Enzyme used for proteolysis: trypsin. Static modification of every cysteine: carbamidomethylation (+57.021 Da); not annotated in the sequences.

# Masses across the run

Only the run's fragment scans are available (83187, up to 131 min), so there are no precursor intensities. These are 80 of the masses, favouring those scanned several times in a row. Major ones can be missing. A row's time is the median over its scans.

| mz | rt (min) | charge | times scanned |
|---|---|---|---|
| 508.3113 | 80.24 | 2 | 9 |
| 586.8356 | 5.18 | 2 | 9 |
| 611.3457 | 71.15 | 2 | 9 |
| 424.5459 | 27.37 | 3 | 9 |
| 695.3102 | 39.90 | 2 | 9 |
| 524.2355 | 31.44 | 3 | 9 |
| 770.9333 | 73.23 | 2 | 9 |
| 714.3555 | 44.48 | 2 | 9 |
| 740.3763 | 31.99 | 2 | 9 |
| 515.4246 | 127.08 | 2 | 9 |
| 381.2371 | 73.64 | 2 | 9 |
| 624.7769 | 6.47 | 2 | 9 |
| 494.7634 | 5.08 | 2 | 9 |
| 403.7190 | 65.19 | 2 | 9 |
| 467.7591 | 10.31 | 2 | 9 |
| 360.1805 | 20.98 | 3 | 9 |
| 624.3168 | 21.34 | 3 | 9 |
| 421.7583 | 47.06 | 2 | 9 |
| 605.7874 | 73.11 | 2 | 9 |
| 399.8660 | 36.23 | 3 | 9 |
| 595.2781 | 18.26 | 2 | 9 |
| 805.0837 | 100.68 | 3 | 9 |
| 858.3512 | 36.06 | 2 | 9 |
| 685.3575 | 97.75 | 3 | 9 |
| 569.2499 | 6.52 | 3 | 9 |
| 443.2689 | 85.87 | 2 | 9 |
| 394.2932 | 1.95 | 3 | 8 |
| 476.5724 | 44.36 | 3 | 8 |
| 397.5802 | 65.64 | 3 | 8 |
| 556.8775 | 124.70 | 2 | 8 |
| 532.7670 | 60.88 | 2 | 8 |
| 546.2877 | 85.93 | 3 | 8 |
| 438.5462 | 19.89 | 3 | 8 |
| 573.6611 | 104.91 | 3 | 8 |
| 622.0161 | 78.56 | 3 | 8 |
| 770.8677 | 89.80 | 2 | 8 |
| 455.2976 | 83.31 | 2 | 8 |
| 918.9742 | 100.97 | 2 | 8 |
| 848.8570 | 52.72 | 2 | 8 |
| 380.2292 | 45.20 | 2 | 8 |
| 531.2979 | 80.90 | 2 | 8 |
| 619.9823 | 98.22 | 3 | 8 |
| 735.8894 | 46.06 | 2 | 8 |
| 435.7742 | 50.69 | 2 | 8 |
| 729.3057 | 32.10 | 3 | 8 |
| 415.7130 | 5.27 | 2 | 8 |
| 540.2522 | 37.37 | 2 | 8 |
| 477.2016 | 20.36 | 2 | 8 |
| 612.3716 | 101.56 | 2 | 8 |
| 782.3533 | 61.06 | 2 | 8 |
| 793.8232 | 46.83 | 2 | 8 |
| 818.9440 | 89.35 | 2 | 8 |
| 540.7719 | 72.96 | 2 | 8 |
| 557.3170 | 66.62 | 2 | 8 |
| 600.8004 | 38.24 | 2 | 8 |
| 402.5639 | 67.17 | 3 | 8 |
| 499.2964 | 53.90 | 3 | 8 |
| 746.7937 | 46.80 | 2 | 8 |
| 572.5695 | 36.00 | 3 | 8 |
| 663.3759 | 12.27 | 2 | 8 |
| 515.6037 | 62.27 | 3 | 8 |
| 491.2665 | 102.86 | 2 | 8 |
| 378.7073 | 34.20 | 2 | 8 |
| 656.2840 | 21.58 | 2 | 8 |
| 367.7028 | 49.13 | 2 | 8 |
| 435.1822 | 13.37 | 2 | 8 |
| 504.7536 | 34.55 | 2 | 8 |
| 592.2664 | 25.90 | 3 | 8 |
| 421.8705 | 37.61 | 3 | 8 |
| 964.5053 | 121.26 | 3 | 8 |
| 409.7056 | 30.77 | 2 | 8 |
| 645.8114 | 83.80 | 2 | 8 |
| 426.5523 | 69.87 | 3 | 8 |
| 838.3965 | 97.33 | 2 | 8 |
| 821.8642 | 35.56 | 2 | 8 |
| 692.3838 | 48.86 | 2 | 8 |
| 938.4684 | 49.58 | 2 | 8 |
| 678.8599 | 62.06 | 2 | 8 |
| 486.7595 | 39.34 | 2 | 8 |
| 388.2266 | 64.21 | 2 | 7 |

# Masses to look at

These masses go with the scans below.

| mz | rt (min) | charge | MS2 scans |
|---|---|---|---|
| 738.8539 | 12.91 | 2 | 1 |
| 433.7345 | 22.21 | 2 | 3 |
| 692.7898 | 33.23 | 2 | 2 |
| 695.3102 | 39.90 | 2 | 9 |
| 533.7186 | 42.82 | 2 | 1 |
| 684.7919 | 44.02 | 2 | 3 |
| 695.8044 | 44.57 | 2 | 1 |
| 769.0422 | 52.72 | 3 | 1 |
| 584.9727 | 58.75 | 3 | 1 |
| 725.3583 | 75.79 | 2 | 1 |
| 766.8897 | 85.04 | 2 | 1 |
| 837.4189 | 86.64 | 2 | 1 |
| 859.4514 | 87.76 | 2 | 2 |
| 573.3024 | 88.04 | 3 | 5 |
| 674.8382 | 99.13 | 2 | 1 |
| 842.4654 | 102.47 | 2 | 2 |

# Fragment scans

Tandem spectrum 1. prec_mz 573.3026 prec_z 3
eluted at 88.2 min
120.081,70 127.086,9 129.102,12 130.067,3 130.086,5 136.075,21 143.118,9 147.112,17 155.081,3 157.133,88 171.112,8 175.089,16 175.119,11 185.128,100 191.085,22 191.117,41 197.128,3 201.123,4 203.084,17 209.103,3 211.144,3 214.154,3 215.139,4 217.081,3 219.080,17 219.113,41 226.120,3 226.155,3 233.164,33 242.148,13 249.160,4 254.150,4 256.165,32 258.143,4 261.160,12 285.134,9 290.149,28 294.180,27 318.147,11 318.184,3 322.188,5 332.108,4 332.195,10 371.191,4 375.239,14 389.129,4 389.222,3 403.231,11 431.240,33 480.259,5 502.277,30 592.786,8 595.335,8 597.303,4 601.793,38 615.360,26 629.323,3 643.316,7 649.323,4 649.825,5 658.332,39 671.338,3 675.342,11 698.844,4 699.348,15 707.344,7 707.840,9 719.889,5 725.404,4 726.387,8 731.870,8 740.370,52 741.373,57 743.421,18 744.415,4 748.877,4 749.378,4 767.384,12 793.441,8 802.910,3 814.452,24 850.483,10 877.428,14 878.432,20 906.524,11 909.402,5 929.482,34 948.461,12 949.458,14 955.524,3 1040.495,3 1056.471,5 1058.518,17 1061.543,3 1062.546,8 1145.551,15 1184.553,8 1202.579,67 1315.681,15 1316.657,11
Fragment annotation: {"imm F": 120.08, "y1-H2O": 129.10, "y1-NH3": 130.09, "int. LG-CO": 143.12, "y1": 147.11, "a2": 157.13, "int. LG": 171.11, "b2": 185.13, "int. AF-CO": 191.12, "int. AH": 209.10, "int. QL-CO": 214.15, "int. SE": 217.08, "int. AF": 219.11, "int. FL-CO": 233.16, "int. QL": 242.15, "b3": 256.17, "int. LGS": 258.14, "int. FL": 261.16, "int. HF": 285.13, "int. AAF": 290.15, "y2": 294.18, "int. FLG": 318.18, "int. LAH": 322.19, "int. SED": 332.11, "int. AFL": 332.20, "a4": 375.24, "int. GSED": 389.13, "b4": 403.23, "y3": 431.24, "y4": 502.28, "y11-H2O++": 592.79, "y11++": 601.79, "y5": 615.36, "y12-H2O++": 649.32, "y12-NH3++": 649.83, "y12++": 658.33, "y6-NH3": 726.39, "y13++": 731.87, "y6": 743.42, "y14++": 767.38, "y15++": 802.91, "y7": 814.45, "y8": 929.48, "y9-H2O": 1040.50, "y9": 1058.52, "y10": 1145.55, "y11-H2O": 1184.55, "y11": 1202.58, "y12": 1315.68}
Assignment: LAAFLGSEDAQLAHFK
Estimated confidence: high, 99%
Looks chimeric with: M(+15.99)AVGFMLAHPYGFTR, charge 3, m/z 571.95; its peaks: y1 175.12, b2 219.08, b3 318.15, y4 480.26, y5 643.32, y6 740.37, y7 877.43, y8 948.46

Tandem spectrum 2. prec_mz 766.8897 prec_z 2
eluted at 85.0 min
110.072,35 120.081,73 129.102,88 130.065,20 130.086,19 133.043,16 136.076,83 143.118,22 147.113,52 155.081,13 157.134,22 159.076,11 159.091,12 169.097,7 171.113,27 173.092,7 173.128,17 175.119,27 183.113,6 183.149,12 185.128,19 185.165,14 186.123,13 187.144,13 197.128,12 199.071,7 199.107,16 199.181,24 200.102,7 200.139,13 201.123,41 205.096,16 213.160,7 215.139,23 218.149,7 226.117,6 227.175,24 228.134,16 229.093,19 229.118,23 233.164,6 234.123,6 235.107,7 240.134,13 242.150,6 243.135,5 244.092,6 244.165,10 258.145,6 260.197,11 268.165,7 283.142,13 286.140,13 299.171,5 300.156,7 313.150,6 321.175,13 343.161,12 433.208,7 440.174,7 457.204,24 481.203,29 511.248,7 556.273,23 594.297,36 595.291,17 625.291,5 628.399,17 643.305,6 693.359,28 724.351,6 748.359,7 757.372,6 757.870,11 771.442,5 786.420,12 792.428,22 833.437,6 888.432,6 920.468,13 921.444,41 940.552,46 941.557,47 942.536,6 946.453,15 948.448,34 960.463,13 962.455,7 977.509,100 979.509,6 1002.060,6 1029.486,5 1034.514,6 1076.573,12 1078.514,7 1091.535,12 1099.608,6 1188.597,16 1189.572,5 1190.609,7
Fragment annotation: {"y1-H2O": 129.10, "y1-NH3": 130.09, "imm C(cam)": 133.04, "y1": 147.11, "a2": 201.12, "b2": 229.12, "y3": 321.18, "b3": 343.16, "b4-NH3": 440.17, "b4": 457.20, "y4": 481.20, "b5": 556.27, "y5": 594.30, "b6-H2O": 595.29, "y6": 693.36, "y7": 792.43, "y9": 977.51, "y10": 1076.57, "y11": 1190.61}
Assignment: DLNNVGQVVLCSSK
Estimated confidence: high, 99%

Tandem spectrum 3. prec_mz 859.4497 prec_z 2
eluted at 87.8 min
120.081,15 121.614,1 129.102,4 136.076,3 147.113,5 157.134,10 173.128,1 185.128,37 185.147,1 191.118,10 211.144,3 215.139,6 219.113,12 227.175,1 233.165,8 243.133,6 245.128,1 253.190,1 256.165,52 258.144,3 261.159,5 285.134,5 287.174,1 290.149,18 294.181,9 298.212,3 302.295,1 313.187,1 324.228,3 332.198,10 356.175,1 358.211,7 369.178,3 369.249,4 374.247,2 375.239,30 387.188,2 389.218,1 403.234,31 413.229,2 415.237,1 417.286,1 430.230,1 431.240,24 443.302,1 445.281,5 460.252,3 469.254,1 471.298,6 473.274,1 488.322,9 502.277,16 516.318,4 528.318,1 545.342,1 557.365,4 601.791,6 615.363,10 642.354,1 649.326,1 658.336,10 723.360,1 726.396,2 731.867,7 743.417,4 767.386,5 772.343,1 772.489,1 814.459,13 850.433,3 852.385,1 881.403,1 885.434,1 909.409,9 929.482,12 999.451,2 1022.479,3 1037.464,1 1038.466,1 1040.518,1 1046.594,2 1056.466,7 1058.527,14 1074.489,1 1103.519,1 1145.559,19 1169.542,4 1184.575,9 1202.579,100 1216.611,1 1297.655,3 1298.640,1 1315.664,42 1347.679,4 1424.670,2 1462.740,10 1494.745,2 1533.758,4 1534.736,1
Same neutral mass as scan 1, in a different charge state and at about the same time. Recurring here: that scan's y9, y10, y11, y11++, y12, y12++, y13++ and y14++.
Fragment annotation: {"imm F": 120.08, "y1-H2O": 129.10, "y1": 147.11, "a2": 157.13, "b2": 185.13, "int. AF-CO": 191.12, "int. AF": 219.11, "int. FL-CO": 233.17, "b3": 256.17, "int. LGS": 258.14, "int. FL": 261.16, "int. HF": 285.13, "int. AAF": 290.15, "y2": 294.18, "int. AQL": 313.19, "int. AFL": 332.20, "a4": 375.24, "int. LGSE": 387.19, "int. AFLG": 389.22, "b4": 403.23, "y3-H2O": 413.23, "y3": 431.24, "int. LAHF": 469.25, "a5": 488.32, "y4": 502.28, "b5": 516.32, "y11++": 601.79, "y5": 615.36, "b7-H2O": 642.35, "y12-H2O++": 649.33, "y12++": 658.34, "y13-NH3++": 723.36, "y6-NH3": 726.40, "y13++": 731.87, "y6": 743.42, "y14++": 767.39, "y7": 814.46, "y8": 929.48, "y9-H2O": 1040.52, "y9": 1058.53, "y10": 1145.56, "y11-H2O": 1184.58, "y11": 1202.58, "b12": 1216.61, "y12-H2O": 1297.66, "y12-NH3": 1298.64, "y12": 1315.66, "y13": 1462.74, "y14": 1533.76}
Assignment: LAAFLGSEDAQLAHFK
Estimated confidence: high, 99%

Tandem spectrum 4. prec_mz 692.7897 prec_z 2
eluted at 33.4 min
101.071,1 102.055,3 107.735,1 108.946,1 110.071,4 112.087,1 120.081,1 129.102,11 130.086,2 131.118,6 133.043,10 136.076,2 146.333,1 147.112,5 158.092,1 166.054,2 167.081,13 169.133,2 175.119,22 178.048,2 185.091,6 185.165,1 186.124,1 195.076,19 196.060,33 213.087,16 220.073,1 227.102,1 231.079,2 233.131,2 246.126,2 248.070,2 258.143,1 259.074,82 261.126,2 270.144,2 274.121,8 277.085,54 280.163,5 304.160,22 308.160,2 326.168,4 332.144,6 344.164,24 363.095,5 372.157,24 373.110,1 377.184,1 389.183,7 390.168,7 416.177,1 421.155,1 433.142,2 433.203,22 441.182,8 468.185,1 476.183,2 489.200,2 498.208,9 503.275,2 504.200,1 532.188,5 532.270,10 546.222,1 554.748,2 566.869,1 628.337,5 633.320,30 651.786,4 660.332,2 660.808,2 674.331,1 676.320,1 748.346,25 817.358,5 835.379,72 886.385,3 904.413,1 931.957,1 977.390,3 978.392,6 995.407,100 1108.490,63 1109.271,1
Fragment annotation: {"a1": 102.06, "imm R-NH3": 112.09, "imm C(cam)": 133.04, "y1-NH3": 158.09, "y1": 175.12, "b2-CH4SO": 213.09, "int. CS-CO": 220.07, "int. M(+15.99)I-CO": 233.13, "int. IC-CO": 246.13, "int. CS": 248.07, "b2-H2O": 259.07, "int. M(+15.99)I": 261.13, "int. IC": 274.12, "b2": 277.09, "y2": 304.16, "y5-H2O++": 308.16, "b3-CH4SO": 326.17, "int. CSD": 363.10, "b3-H2O": 372.16, "b3": 390.17, "y3-NH3": 416.18, "int. M(+15.99)IC": 421.16, "y3": 433.20, "int. ICSD": 476.18, "y8-H2O++": 489.20, "y8++": 498.21, "b4-H2O": 532.19, "y4": 532.27, "y9++": 554.75, "y5": 633.32, "y6": 748.35, "y7": 835.38, "y8-H2O": 977.39, "y8": 995.41, "y9": 1108.49}
Assignment: EM(+15.99)ICSDTVEER
Estimated confidence: high, 99%

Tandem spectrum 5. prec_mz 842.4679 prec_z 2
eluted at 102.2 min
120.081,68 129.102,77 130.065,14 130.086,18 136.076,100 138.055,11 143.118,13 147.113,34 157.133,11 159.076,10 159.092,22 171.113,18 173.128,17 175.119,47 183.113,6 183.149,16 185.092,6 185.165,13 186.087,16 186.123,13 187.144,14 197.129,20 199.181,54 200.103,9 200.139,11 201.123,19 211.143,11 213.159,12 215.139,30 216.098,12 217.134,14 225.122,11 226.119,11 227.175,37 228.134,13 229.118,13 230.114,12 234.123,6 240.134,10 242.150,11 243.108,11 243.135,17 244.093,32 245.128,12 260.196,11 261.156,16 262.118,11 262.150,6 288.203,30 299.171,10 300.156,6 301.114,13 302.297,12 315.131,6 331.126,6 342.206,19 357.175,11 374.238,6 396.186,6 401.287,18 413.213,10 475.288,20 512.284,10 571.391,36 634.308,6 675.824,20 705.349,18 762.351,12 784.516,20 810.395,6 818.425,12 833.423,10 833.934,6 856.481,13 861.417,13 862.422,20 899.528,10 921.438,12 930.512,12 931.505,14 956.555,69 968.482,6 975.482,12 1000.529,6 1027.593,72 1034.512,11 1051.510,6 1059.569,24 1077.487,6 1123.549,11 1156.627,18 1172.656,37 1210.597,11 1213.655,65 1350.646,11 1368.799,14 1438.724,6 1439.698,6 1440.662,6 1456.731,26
Fragment annotation: {"y1-H2O": 129.10, "y1-NH3": 130.09, "a2": 143.12, "y1": 147.11, "b2": 171.11, "y2": 261.16, "b3": 299.17, "y3": 374.24, "b4-NH3": 396.19, "b4": 413.21, "y4": 475.29, "b5": 512.28, "y9": 1059.57, "y10": 1172.66}
Assignment: VAQNVLEEVNITLNK
Estimated confidence: fairly high, 90%

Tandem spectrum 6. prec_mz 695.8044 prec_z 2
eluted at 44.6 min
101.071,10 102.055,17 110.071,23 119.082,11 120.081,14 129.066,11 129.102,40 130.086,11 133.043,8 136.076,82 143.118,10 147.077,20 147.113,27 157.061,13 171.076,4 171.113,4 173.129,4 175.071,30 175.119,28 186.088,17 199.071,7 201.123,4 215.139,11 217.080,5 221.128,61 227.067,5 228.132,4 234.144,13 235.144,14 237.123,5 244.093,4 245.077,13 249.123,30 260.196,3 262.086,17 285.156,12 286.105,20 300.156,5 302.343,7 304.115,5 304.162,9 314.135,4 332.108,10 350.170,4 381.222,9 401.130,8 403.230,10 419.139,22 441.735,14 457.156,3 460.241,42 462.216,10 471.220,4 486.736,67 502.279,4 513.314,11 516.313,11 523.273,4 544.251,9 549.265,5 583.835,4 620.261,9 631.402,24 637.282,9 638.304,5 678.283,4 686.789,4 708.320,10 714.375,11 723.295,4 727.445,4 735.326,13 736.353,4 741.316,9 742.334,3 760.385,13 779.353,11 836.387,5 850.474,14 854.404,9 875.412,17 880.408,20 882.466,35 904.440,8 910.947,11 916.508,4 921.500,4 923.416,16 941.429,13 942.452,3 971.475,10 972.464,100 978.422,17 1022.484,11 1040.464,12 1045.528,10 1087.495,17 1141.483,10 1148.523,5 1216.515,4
Fragment annotation: {"imm E": 102.06, "a2": 147.08, "b2-H2O": 157.06, "b2": 175.07, "y1": 175.12, "b3-H2O": 286.11, "b3": 304.12, "y2": 304.16, "int. SED": 332.11, "b4-H2O": 401.13, "y3": 403.23, "b4": 419.14, "int. EDPN(+0.98)": 457.16, "y8++": 486.74, "y4": 516.31, "y9++": 544.25, "y6": 760.39, "y7": 875.41, "y8": 972.46, "y9": 1087.50}
Assignment: SSEDPN(+0.98)EDIVER
Estimated confidence: high, 99%

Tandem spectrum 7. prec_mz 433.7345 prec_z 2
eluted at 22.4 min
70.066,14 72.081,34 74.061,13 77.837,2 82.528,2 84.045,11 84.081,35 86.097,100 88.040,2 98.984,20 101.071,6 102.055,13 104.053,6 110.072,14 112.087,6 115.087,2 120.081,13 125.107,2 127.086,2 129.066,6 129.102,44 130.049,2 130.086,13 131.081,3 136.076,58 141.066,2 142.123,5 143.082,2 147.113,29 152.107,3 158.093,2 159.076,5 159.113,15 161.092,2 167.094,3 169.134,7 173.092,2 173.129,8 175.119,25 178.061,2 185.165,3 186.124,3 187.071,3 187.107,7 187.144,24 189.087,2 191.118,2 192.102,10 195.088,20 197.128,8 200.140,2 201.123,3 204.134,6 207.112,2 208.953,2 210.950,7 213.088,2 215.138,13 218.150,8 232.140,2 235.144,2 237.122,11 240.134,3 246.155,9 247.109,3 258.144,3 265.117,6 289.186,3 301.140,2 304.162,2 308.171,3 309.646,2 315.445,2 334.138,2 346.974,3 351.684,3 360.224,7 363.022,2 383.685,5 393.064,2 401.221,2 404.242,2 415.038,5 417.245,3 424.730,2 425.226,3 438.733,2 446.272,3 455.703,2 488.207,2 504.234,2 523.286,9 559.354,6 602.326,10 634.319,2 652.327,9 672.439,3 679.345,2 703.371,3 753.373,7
Fragment annotation: {"imm T": 74.06, "imm E-H2O": 84.05, "imm K-NH3": 84.08, "imm L/I": 86.10, "imm E": 102.06, "y1-H2O": 129.10, "y1-NH3": 130.09, "imm Y": 136.08, "y1": 147.11, "a2": 187.14, "b2-H2O": 197.13, "y2-H2O": 200.14, "y2-NH3": 201.12, "b2": 215.14, "y2": 218.15, "y3": 289.19, "y4": 360.22, "prec-H2O++": 424.73, "prec-NH3++": 425.23, "y5": 523.29, "y6-H2O": 634.32, "y6": 652.33, "y7": 753.37}
Assignment: LTEYAAAK
Estimated confidence: high, 99%

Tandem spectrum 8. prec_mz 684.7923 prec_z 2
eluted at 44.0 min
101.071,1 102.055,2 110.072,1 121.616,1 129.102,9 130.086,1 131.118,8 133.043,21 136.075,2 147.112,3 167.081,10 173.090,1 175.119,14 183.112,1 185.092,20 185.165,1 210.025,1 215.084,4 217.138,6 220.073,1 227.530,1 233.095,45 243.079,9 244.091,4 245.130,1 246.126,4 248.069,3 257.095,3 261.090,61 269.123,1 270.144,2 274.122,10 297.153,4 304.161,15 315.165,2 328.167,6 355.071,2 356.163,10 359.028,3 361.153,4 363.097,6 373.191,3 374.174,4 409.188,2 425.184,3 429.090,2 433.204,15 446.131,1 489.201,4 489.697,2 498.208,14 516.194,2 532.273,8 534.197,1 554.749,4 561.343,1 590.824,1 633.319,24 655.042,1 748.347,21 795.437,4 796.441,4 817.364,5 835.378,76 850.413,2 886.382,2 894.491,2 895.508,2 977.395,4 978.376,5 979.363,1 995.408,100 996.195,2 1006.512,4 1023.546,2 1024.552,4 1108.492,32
Relative to scan 4, this peptide measures about 15.99 Da lighter. Recurring here: scan 4's y4, y5, y6, y7, y8, y8++, y9 and y9++. Moved by the same mass: scan 4's b2 to 261.09, b3 to 374.17.
Fragment annotation: {"a1": 102.06, "imm C(cam)": 133.04, "y1": 175.12, "int. MI-CO": 217.14, "int. CS-CO": 220.07, "a2": 233.10, "b2-H2O": 243.08, "int. MI": 245.13, "int. IC-CO": 246.13, "int. CS": 248.07, "b2": 261.09, "int. IC": 274.12, "y2": 304.16, "b3-H2O": 356.16, "int. ICS": 361.15, "int. CSD": 363.10, "b3": 374.17, "y7-H2O++": 409.19, "y3": 433.20, "y8-H2O++": 489.20, "y8-NH3++": 489.70, "y8++": 498.21, "b4-H2O": 516.19, "y4": 532.27, "y9++": 554.75, "y5": 633.32, "y6": 748.35, "y7-H2O": 817.36, "y7": 835.38, "y8-H2O": 977.40, "y8-NH3": 978.38, "y8": 995.41, "y9": 1108.49}
Assignment: EMICSDTVEER
Estimated confidence: high, 99%

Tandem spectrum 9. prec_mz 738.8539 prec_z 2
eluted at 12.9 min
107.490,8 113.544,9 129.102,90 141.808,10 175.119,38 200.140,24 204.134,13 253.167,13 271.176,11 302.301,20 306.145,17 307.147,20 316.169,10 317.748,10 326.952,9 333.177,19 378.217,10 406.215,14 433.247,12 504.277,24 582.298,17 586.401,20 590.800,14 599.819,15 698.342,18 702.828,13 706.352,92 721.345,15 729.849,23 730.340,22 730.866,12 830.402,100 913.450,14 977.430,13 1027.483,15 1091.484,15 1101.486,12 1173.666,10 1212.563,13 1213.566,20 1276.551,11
Fragment annotation: {"y1": 175.12, "b2": 200.14, "b3-H2O": 253.17, "b3": 271.18, "y4": 504.28, "b6-CH4SO": 582.30, "y12++": 702.83, "prec-CH4SO++": 706.35, "y7": 830.40, "y8": 977.43, "y9-CH4SO": 1027.48, "y9": 1091.48, "y11-CH4SO": 1212.56, "y11-CH4SO isotope": 1213.57, "y11": 1276.55}
Assignment: AKANNM(+15.99)PNDTIDR picked at isotope +1
Estimated confidence: high, 99%

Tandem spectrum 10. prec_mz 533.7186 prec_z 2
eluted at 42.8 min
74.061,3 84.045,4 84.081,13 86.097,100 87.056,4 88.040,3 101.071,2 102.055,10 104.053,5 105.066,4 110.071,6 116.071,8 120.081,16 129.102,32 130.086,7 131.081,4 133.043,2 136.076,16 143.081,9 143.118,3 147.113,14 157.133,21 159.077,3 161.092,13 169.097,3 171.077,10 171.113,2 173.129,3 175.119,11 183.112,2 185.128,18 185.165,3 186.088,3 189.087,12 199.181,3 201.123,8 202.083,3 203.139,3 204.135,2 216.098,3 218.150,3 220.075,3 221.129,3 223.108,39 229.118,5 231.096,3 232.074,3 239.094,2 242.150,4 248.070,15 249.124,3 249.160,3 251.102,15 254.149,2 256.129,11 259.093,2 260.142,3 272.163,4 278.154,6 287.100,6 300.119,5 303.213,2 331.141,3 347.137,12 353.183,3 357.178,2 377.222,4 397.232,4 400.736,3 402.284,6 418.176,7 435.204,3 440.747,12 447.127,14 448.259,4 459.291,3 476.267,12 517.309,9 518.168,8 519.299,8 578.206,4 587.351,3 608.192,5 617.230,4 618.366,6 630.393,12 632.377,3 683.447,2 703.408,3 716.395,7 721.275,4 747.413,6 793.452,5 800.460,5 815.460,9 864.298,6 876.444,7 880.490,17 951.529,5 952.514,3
Fragment annotation: {"imm L/I": 86.10, "imm N": 87.06, "imm D": 88.04, "imm C(cam)": 133.04, "y2-H2O": 185.13, "y2": 203.14, "a2": 220.08, "b2": 248.07, "b3": 347.14, "b4": 418.18, "b5": 578.21, "b8": 864.30}
Assignment: SCVACGNDIA
Estimated confidence: low, 55%

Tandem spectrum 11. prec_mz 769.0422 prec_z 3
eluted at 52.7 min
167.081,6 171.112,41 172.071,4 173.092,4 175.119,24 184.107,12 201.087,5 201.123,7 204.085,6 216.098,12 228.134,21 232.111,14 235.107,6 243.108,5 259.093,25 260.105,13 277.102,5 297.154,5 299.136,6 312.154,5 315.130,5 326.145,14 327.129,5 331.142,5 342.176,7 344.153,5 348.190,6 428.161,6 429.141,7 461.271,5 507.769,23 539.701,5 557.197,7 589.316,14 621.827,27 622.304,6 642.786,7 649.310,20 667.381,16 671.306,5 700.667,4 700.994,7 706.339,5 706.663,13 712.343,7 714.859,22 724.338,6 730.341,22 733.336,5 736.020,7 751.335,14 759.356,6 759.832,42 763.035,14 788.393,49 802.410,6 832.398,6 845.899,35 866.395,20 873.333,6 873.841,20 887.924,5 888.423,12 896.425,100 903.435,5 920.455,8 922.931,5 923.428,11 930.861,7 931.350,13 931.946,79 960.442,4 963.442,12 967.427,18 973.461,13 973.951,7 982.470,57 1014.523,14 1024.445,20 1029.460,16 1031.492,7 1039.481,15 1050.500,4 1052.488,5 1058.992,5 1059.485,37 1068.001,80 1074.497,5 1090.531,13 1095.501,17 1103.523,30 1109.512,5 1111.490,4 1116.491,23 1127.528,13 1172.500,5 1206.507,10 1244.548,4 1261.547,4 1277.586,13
Fragment annotation: no ion series assigned
Assignment: unknown

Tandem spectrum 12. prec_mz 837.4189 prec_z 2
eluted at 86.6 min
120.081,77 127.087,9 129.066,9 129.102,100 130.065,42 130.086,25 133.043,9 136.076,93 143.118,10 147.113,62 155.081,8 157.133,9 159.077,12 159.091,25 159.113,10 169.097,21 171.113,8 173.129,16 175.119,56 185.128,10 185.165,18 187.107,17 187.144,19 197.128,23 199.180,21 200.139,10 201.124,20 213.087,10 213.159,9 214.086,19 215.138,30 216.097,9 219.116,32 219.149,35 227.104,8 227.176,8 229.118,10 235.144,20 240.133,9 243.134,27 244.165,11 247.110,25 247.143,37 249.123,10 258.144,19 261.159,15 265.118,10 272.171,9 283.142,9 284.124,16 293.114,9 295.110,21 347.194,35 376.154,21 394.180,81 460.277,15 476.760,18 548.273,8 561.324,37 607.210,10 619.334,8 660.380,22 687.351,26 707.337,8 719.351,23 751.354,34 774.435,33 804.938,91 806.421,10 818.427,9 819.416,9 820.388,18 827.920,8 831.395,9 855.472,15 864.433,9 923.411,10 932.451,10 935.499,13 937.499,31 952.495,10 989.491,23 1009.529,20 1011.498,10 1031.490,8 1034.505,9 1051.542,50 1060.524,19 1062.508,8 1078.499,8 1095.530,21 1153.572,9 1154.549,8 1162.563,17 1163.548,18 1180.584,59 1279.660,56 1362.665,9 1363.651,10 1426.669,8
Fragment annotation: {"imm F": 120.08, "y1-H2O": 129.10, "y1-NH3": 130.09, "imm Y": 136.08, "y1": 147.11, "a2": 219.15, "b2": 247.14, "y2-H2O": 258.14, "y3": 347.19, "int. M(+15.99)VE": 376.15, "b3": 394.18, "y4": 460.28, "y5": 561.32, "y7": 774.44, "y8": 937.50, "y9-NH3": 1034.51, "y9": 1051.54, "y10-H2O": 1162.56, "y10-NH3": 1163.55, "y10": 1180.58, "y11": 1279.66}
Assignment: VFM(+15.99)VENYNVTLAEK picked at isotope +1
Estimated confidence: high, 99%

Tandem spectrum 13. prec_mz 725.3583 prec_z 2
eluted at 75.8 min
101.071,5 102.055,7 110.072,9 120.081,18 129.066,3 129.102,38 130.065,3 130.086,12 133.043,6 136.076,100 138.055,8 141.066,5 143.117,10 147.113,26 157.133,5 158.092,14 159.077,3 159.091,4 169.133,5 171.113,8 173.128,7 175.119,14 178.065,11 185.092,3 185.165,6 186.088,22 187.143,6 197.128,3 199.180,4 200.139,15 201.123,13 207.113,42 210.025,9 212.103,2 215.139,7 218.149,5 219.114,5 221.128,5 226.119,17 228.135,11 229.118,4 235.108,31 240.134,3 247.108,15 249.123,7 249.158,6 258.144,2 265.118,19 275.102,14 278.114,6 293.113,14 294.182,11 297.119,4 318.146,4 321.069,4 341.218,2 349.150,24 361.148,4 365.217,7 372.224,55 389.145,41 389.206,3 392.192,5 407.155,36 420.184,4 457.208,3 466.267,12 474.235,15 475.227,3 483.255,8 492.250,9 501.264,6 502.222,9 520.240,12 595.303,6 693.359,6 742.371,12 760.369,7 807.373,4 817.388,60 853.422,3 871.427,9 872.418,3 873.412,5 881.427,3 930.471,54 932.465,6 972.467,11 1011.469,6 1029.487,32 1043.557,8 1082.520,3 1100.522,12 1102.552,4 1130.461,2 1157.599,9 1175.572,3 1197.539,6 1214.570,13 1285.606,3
Fragment annotation: {"imm Q": 101.07, "a1": 102.06, "y1-H2O": 129.10, "y1-NH3": 130.09, "imm C(cam)": 133.04, "imm Y": 136.08, "int. IG-CO": 143.12, "y1": 147.11, "int. IG": 171.11, "int. NI-CO": 200.14, "int. VE-CO": 201.12, "int. PQ": 226.12, "int. NI": 228.14, "int. VE": 229.12, "y2-NH3": 258.14, "a2": 265.12, "b2-H2O": 275.10, "int. YN": 278.11, "b2": 293.11, "int. NII": 341.22, "y3": 372.22, "b3-H2O": 389.15, "b3": 407.16, "y4-H2O": 483.26, "y4": 501.26, "b4": 520.24, "y6": 760.37, "y7": 817.39, "y8": 930.47, "y9": 1043.56, "y10": 1157.60}
Assignment: EYNIIGCVEPQK
Estimated confidence: high, 99%

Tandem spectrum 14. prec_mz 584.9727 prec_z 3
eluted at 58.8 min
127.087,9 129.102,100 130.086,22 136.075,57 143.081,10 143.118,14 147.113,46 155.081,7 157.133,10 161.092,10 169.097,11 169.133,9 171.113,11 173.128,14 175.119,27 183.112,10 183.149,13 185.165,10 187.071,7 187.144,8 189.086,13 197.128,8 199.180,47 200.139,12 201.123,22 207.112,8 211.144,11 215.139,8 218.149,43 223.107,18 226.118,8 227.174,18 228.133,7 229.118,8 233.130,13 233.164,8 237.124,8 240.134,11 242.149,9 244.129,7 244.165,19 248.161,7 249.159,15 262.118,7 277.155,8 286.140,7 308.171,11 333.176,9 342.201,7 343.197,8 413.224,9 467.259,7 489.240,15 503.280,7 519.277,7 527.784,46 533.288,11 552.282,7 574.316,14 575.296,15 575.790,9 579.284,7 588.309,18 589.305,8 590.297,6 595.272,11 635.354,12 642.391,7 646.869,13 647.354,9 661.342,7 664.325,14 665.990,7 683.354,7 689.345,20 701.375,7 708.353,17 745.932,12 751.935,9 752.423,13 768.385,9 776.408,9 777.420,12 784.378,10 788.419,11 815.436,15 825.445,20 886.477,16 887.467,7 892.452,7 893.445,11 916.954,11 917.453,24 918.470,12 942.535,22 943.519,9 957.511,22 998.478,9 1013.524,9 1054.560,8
Fragment annotation: {"y1-H2O": 129.10, "y1-NH3": 130.09, "imm Y": 136.08, "y1": 147.11, "a2": 161.09, "b2": 189.09, "y2-H2O": 200.14, "y2-NH3": 201.12, "y2": 218.15, "int. AAV": 242.15, "int. VDA": 286.14, "y3": 333.18, "y5": 503.28, "y6": 574.32, "b10++": 590.30, "b5": 595.27, "b12++": 661.34, "y7": 689.35, "b6": 708.35, "b14++": 768.39, "y8": 788.42, "y9": 917.45}
Assignment: STDKYIKEVDAAVDAK
Estimated confidence: high, 99%

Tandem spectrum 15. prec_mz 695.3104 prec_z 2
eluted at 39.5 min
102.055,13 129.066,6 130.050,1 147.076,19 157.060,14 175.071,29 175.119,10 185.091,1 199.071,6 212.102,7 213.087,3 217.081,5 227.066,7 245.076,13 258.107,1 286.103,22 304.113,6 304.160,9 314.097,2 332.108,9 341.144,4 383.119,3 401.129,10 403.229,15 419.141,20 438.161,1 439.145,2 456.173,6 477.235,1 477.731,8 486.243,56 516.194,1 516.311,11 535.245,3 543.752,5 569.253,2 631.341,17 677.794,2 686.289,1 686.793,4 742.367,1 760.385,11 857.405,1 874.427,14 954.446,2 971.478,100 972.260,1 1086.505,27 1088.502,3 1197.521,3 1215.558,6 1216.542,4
Compared with scan 6, this peptide measures about 0.99 Da lighter. Recurring here: scan 6's b2, b3, b4, y1, y2, y3, y4 and y6. Shifted by that mass, divided by the ion's charge: that scan's y7 to 874.43, y8 to 971.48, y8++ to 486.24, y9 to 1086.51, y9++ to 543.75.
Fragment annotation: {"imm E": 102.06, "a2": 147.08, "b2-H2O": 157.06, "b2": 175.07, "y1": 175.12, "int. DP-CO": 185.09, "int. SE-H2O": 199.07, "int. PN": 212.10, "int. DP": 213.09, "int. SE": 217.08, "int. ED-H2O": 227.07, "int. ED": 245.08, "b3-H2O": 286.10, "b3": 304.11, "y2": 304.16, "int. SED-H2O": 314.10, "int. SED": 332.11, "int. PNE": 341.14, "b4-H2O": 401.13, "y3": 403.23, "b4": 419.14, "int. EDPN": 456.17, "y8-H2O++": 477.24, "y8-NH3++": 477.73, "y8++": 486.24, "b5": 516.19, "y4": 516.31, "y9-NH3++": 535.25, "y9++": 543.75, "int. PNEDI": 569.25, "y5": 631.34, "prec-NH3++": 686.79, "y6-H2O": 742.37, "y6": 760.39, "y7-NH3": 857.41, "y7": 874.43, "y8-NH3": 954.45, "y8": 971.48, "y9": 1086.51, "y10": 1215.56}
Assignment: SSEDPNEDIVER
Estimated confidence: high, 99%

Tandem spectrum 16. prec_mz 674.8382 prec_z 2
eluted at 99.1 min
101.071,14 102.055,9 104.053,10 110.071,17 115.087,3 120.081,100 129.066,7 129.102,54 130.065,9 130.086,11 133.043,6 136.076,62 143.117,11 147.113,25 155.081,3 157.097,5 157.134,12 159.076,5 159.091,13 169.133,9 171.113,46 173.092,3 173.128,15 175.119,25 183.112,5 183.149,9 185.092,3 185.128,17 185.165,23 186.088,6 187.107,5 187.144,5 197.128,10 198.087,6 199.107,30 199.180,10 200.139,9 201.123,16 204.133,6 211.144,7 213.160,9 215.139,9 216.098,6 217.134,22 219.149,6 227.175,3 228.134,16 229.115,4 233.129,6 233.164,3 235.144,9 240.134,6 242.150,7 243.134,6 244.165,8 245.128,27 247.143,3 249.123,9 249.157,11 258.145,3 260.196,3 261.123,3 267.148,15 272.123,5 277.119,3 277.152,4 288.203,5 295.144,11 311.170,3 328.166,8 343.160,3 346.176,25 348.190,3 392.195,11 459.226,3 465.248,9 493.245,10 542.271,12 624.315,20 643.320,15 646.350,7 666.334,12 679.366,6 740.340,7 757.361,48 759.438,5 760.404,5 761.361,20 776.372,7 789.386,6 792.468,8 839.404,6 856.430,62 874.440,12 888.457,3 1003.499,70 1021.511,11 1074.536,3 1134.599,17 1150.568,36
Fragment annotation: {"imm F": 120.08, "imm Y": 136.08, "int. TG": 159.08, "a2": 171.11, "y1": 175.12, "int. NT-H2O": 198.09, "b2": 199.11, "int. NT": 216.10, "int. PF-CO": 217.13, "int. FV-CO": 219.15, "int. PF": 245.13, "int. FV": 247.14, "int. FF-CO": 267.15, "int. FF": 295.14, "b3-H2O": 328.17, "b3": 346.18, "int. PFF": 392.20, "a4": 465.25, "b4": 493.25, "y4": 542.27, "y10++": 624.32, "y5": 643.32, "y6-NH3": 740.34, "y6": 757.36, "b7-H2O": 789.39, "y7-NH3": 839.40, "y7": 856.43, "y8": 1003.50, "y9": 1150.57}
Assignment: TPFFVNTGFYR
Estimated confidence: high, 99%

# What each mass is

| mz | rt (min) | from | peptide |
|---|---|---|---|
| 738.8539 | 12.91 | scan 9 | AKANNM(+15.99)PNDTIDR picked at isotope +1 |
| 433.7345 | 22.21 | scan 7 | LTEYAAAK |
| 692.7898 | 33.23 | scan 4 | EM(+15.99)ICSDTVEER |
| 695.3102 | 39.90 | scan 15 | SSEDPNEDIVER |
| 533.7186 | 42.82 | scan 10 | SCVACGNDIA (uncertain) |
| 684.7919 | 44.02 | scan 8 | EMICSDTVEER |
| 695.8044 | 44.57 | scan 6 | SSEDPN(+0.98)EDIVER |
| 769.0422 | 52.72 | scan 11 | no label |
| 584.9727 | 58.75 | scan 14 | STDKYIKEVDAAVDAK |
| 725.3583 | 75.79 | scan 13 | EYNIIGCVEPQK |
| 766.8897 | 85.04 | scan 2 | DLNNVGQVVLCSSK |
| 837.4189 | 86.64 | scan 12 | VFM(+15.99)VENYNVTLAEK picked at isotope +1 |
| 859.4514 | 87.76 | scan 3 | LAAFLGSEDAQLAHFK |
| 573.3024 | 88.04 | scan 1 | LAAFLGSEDAQLAHFK |
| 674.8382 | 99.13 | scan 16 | TPFFVNTGFYR |
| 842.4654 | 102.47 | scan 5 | VAQNVLEEVNITLNK |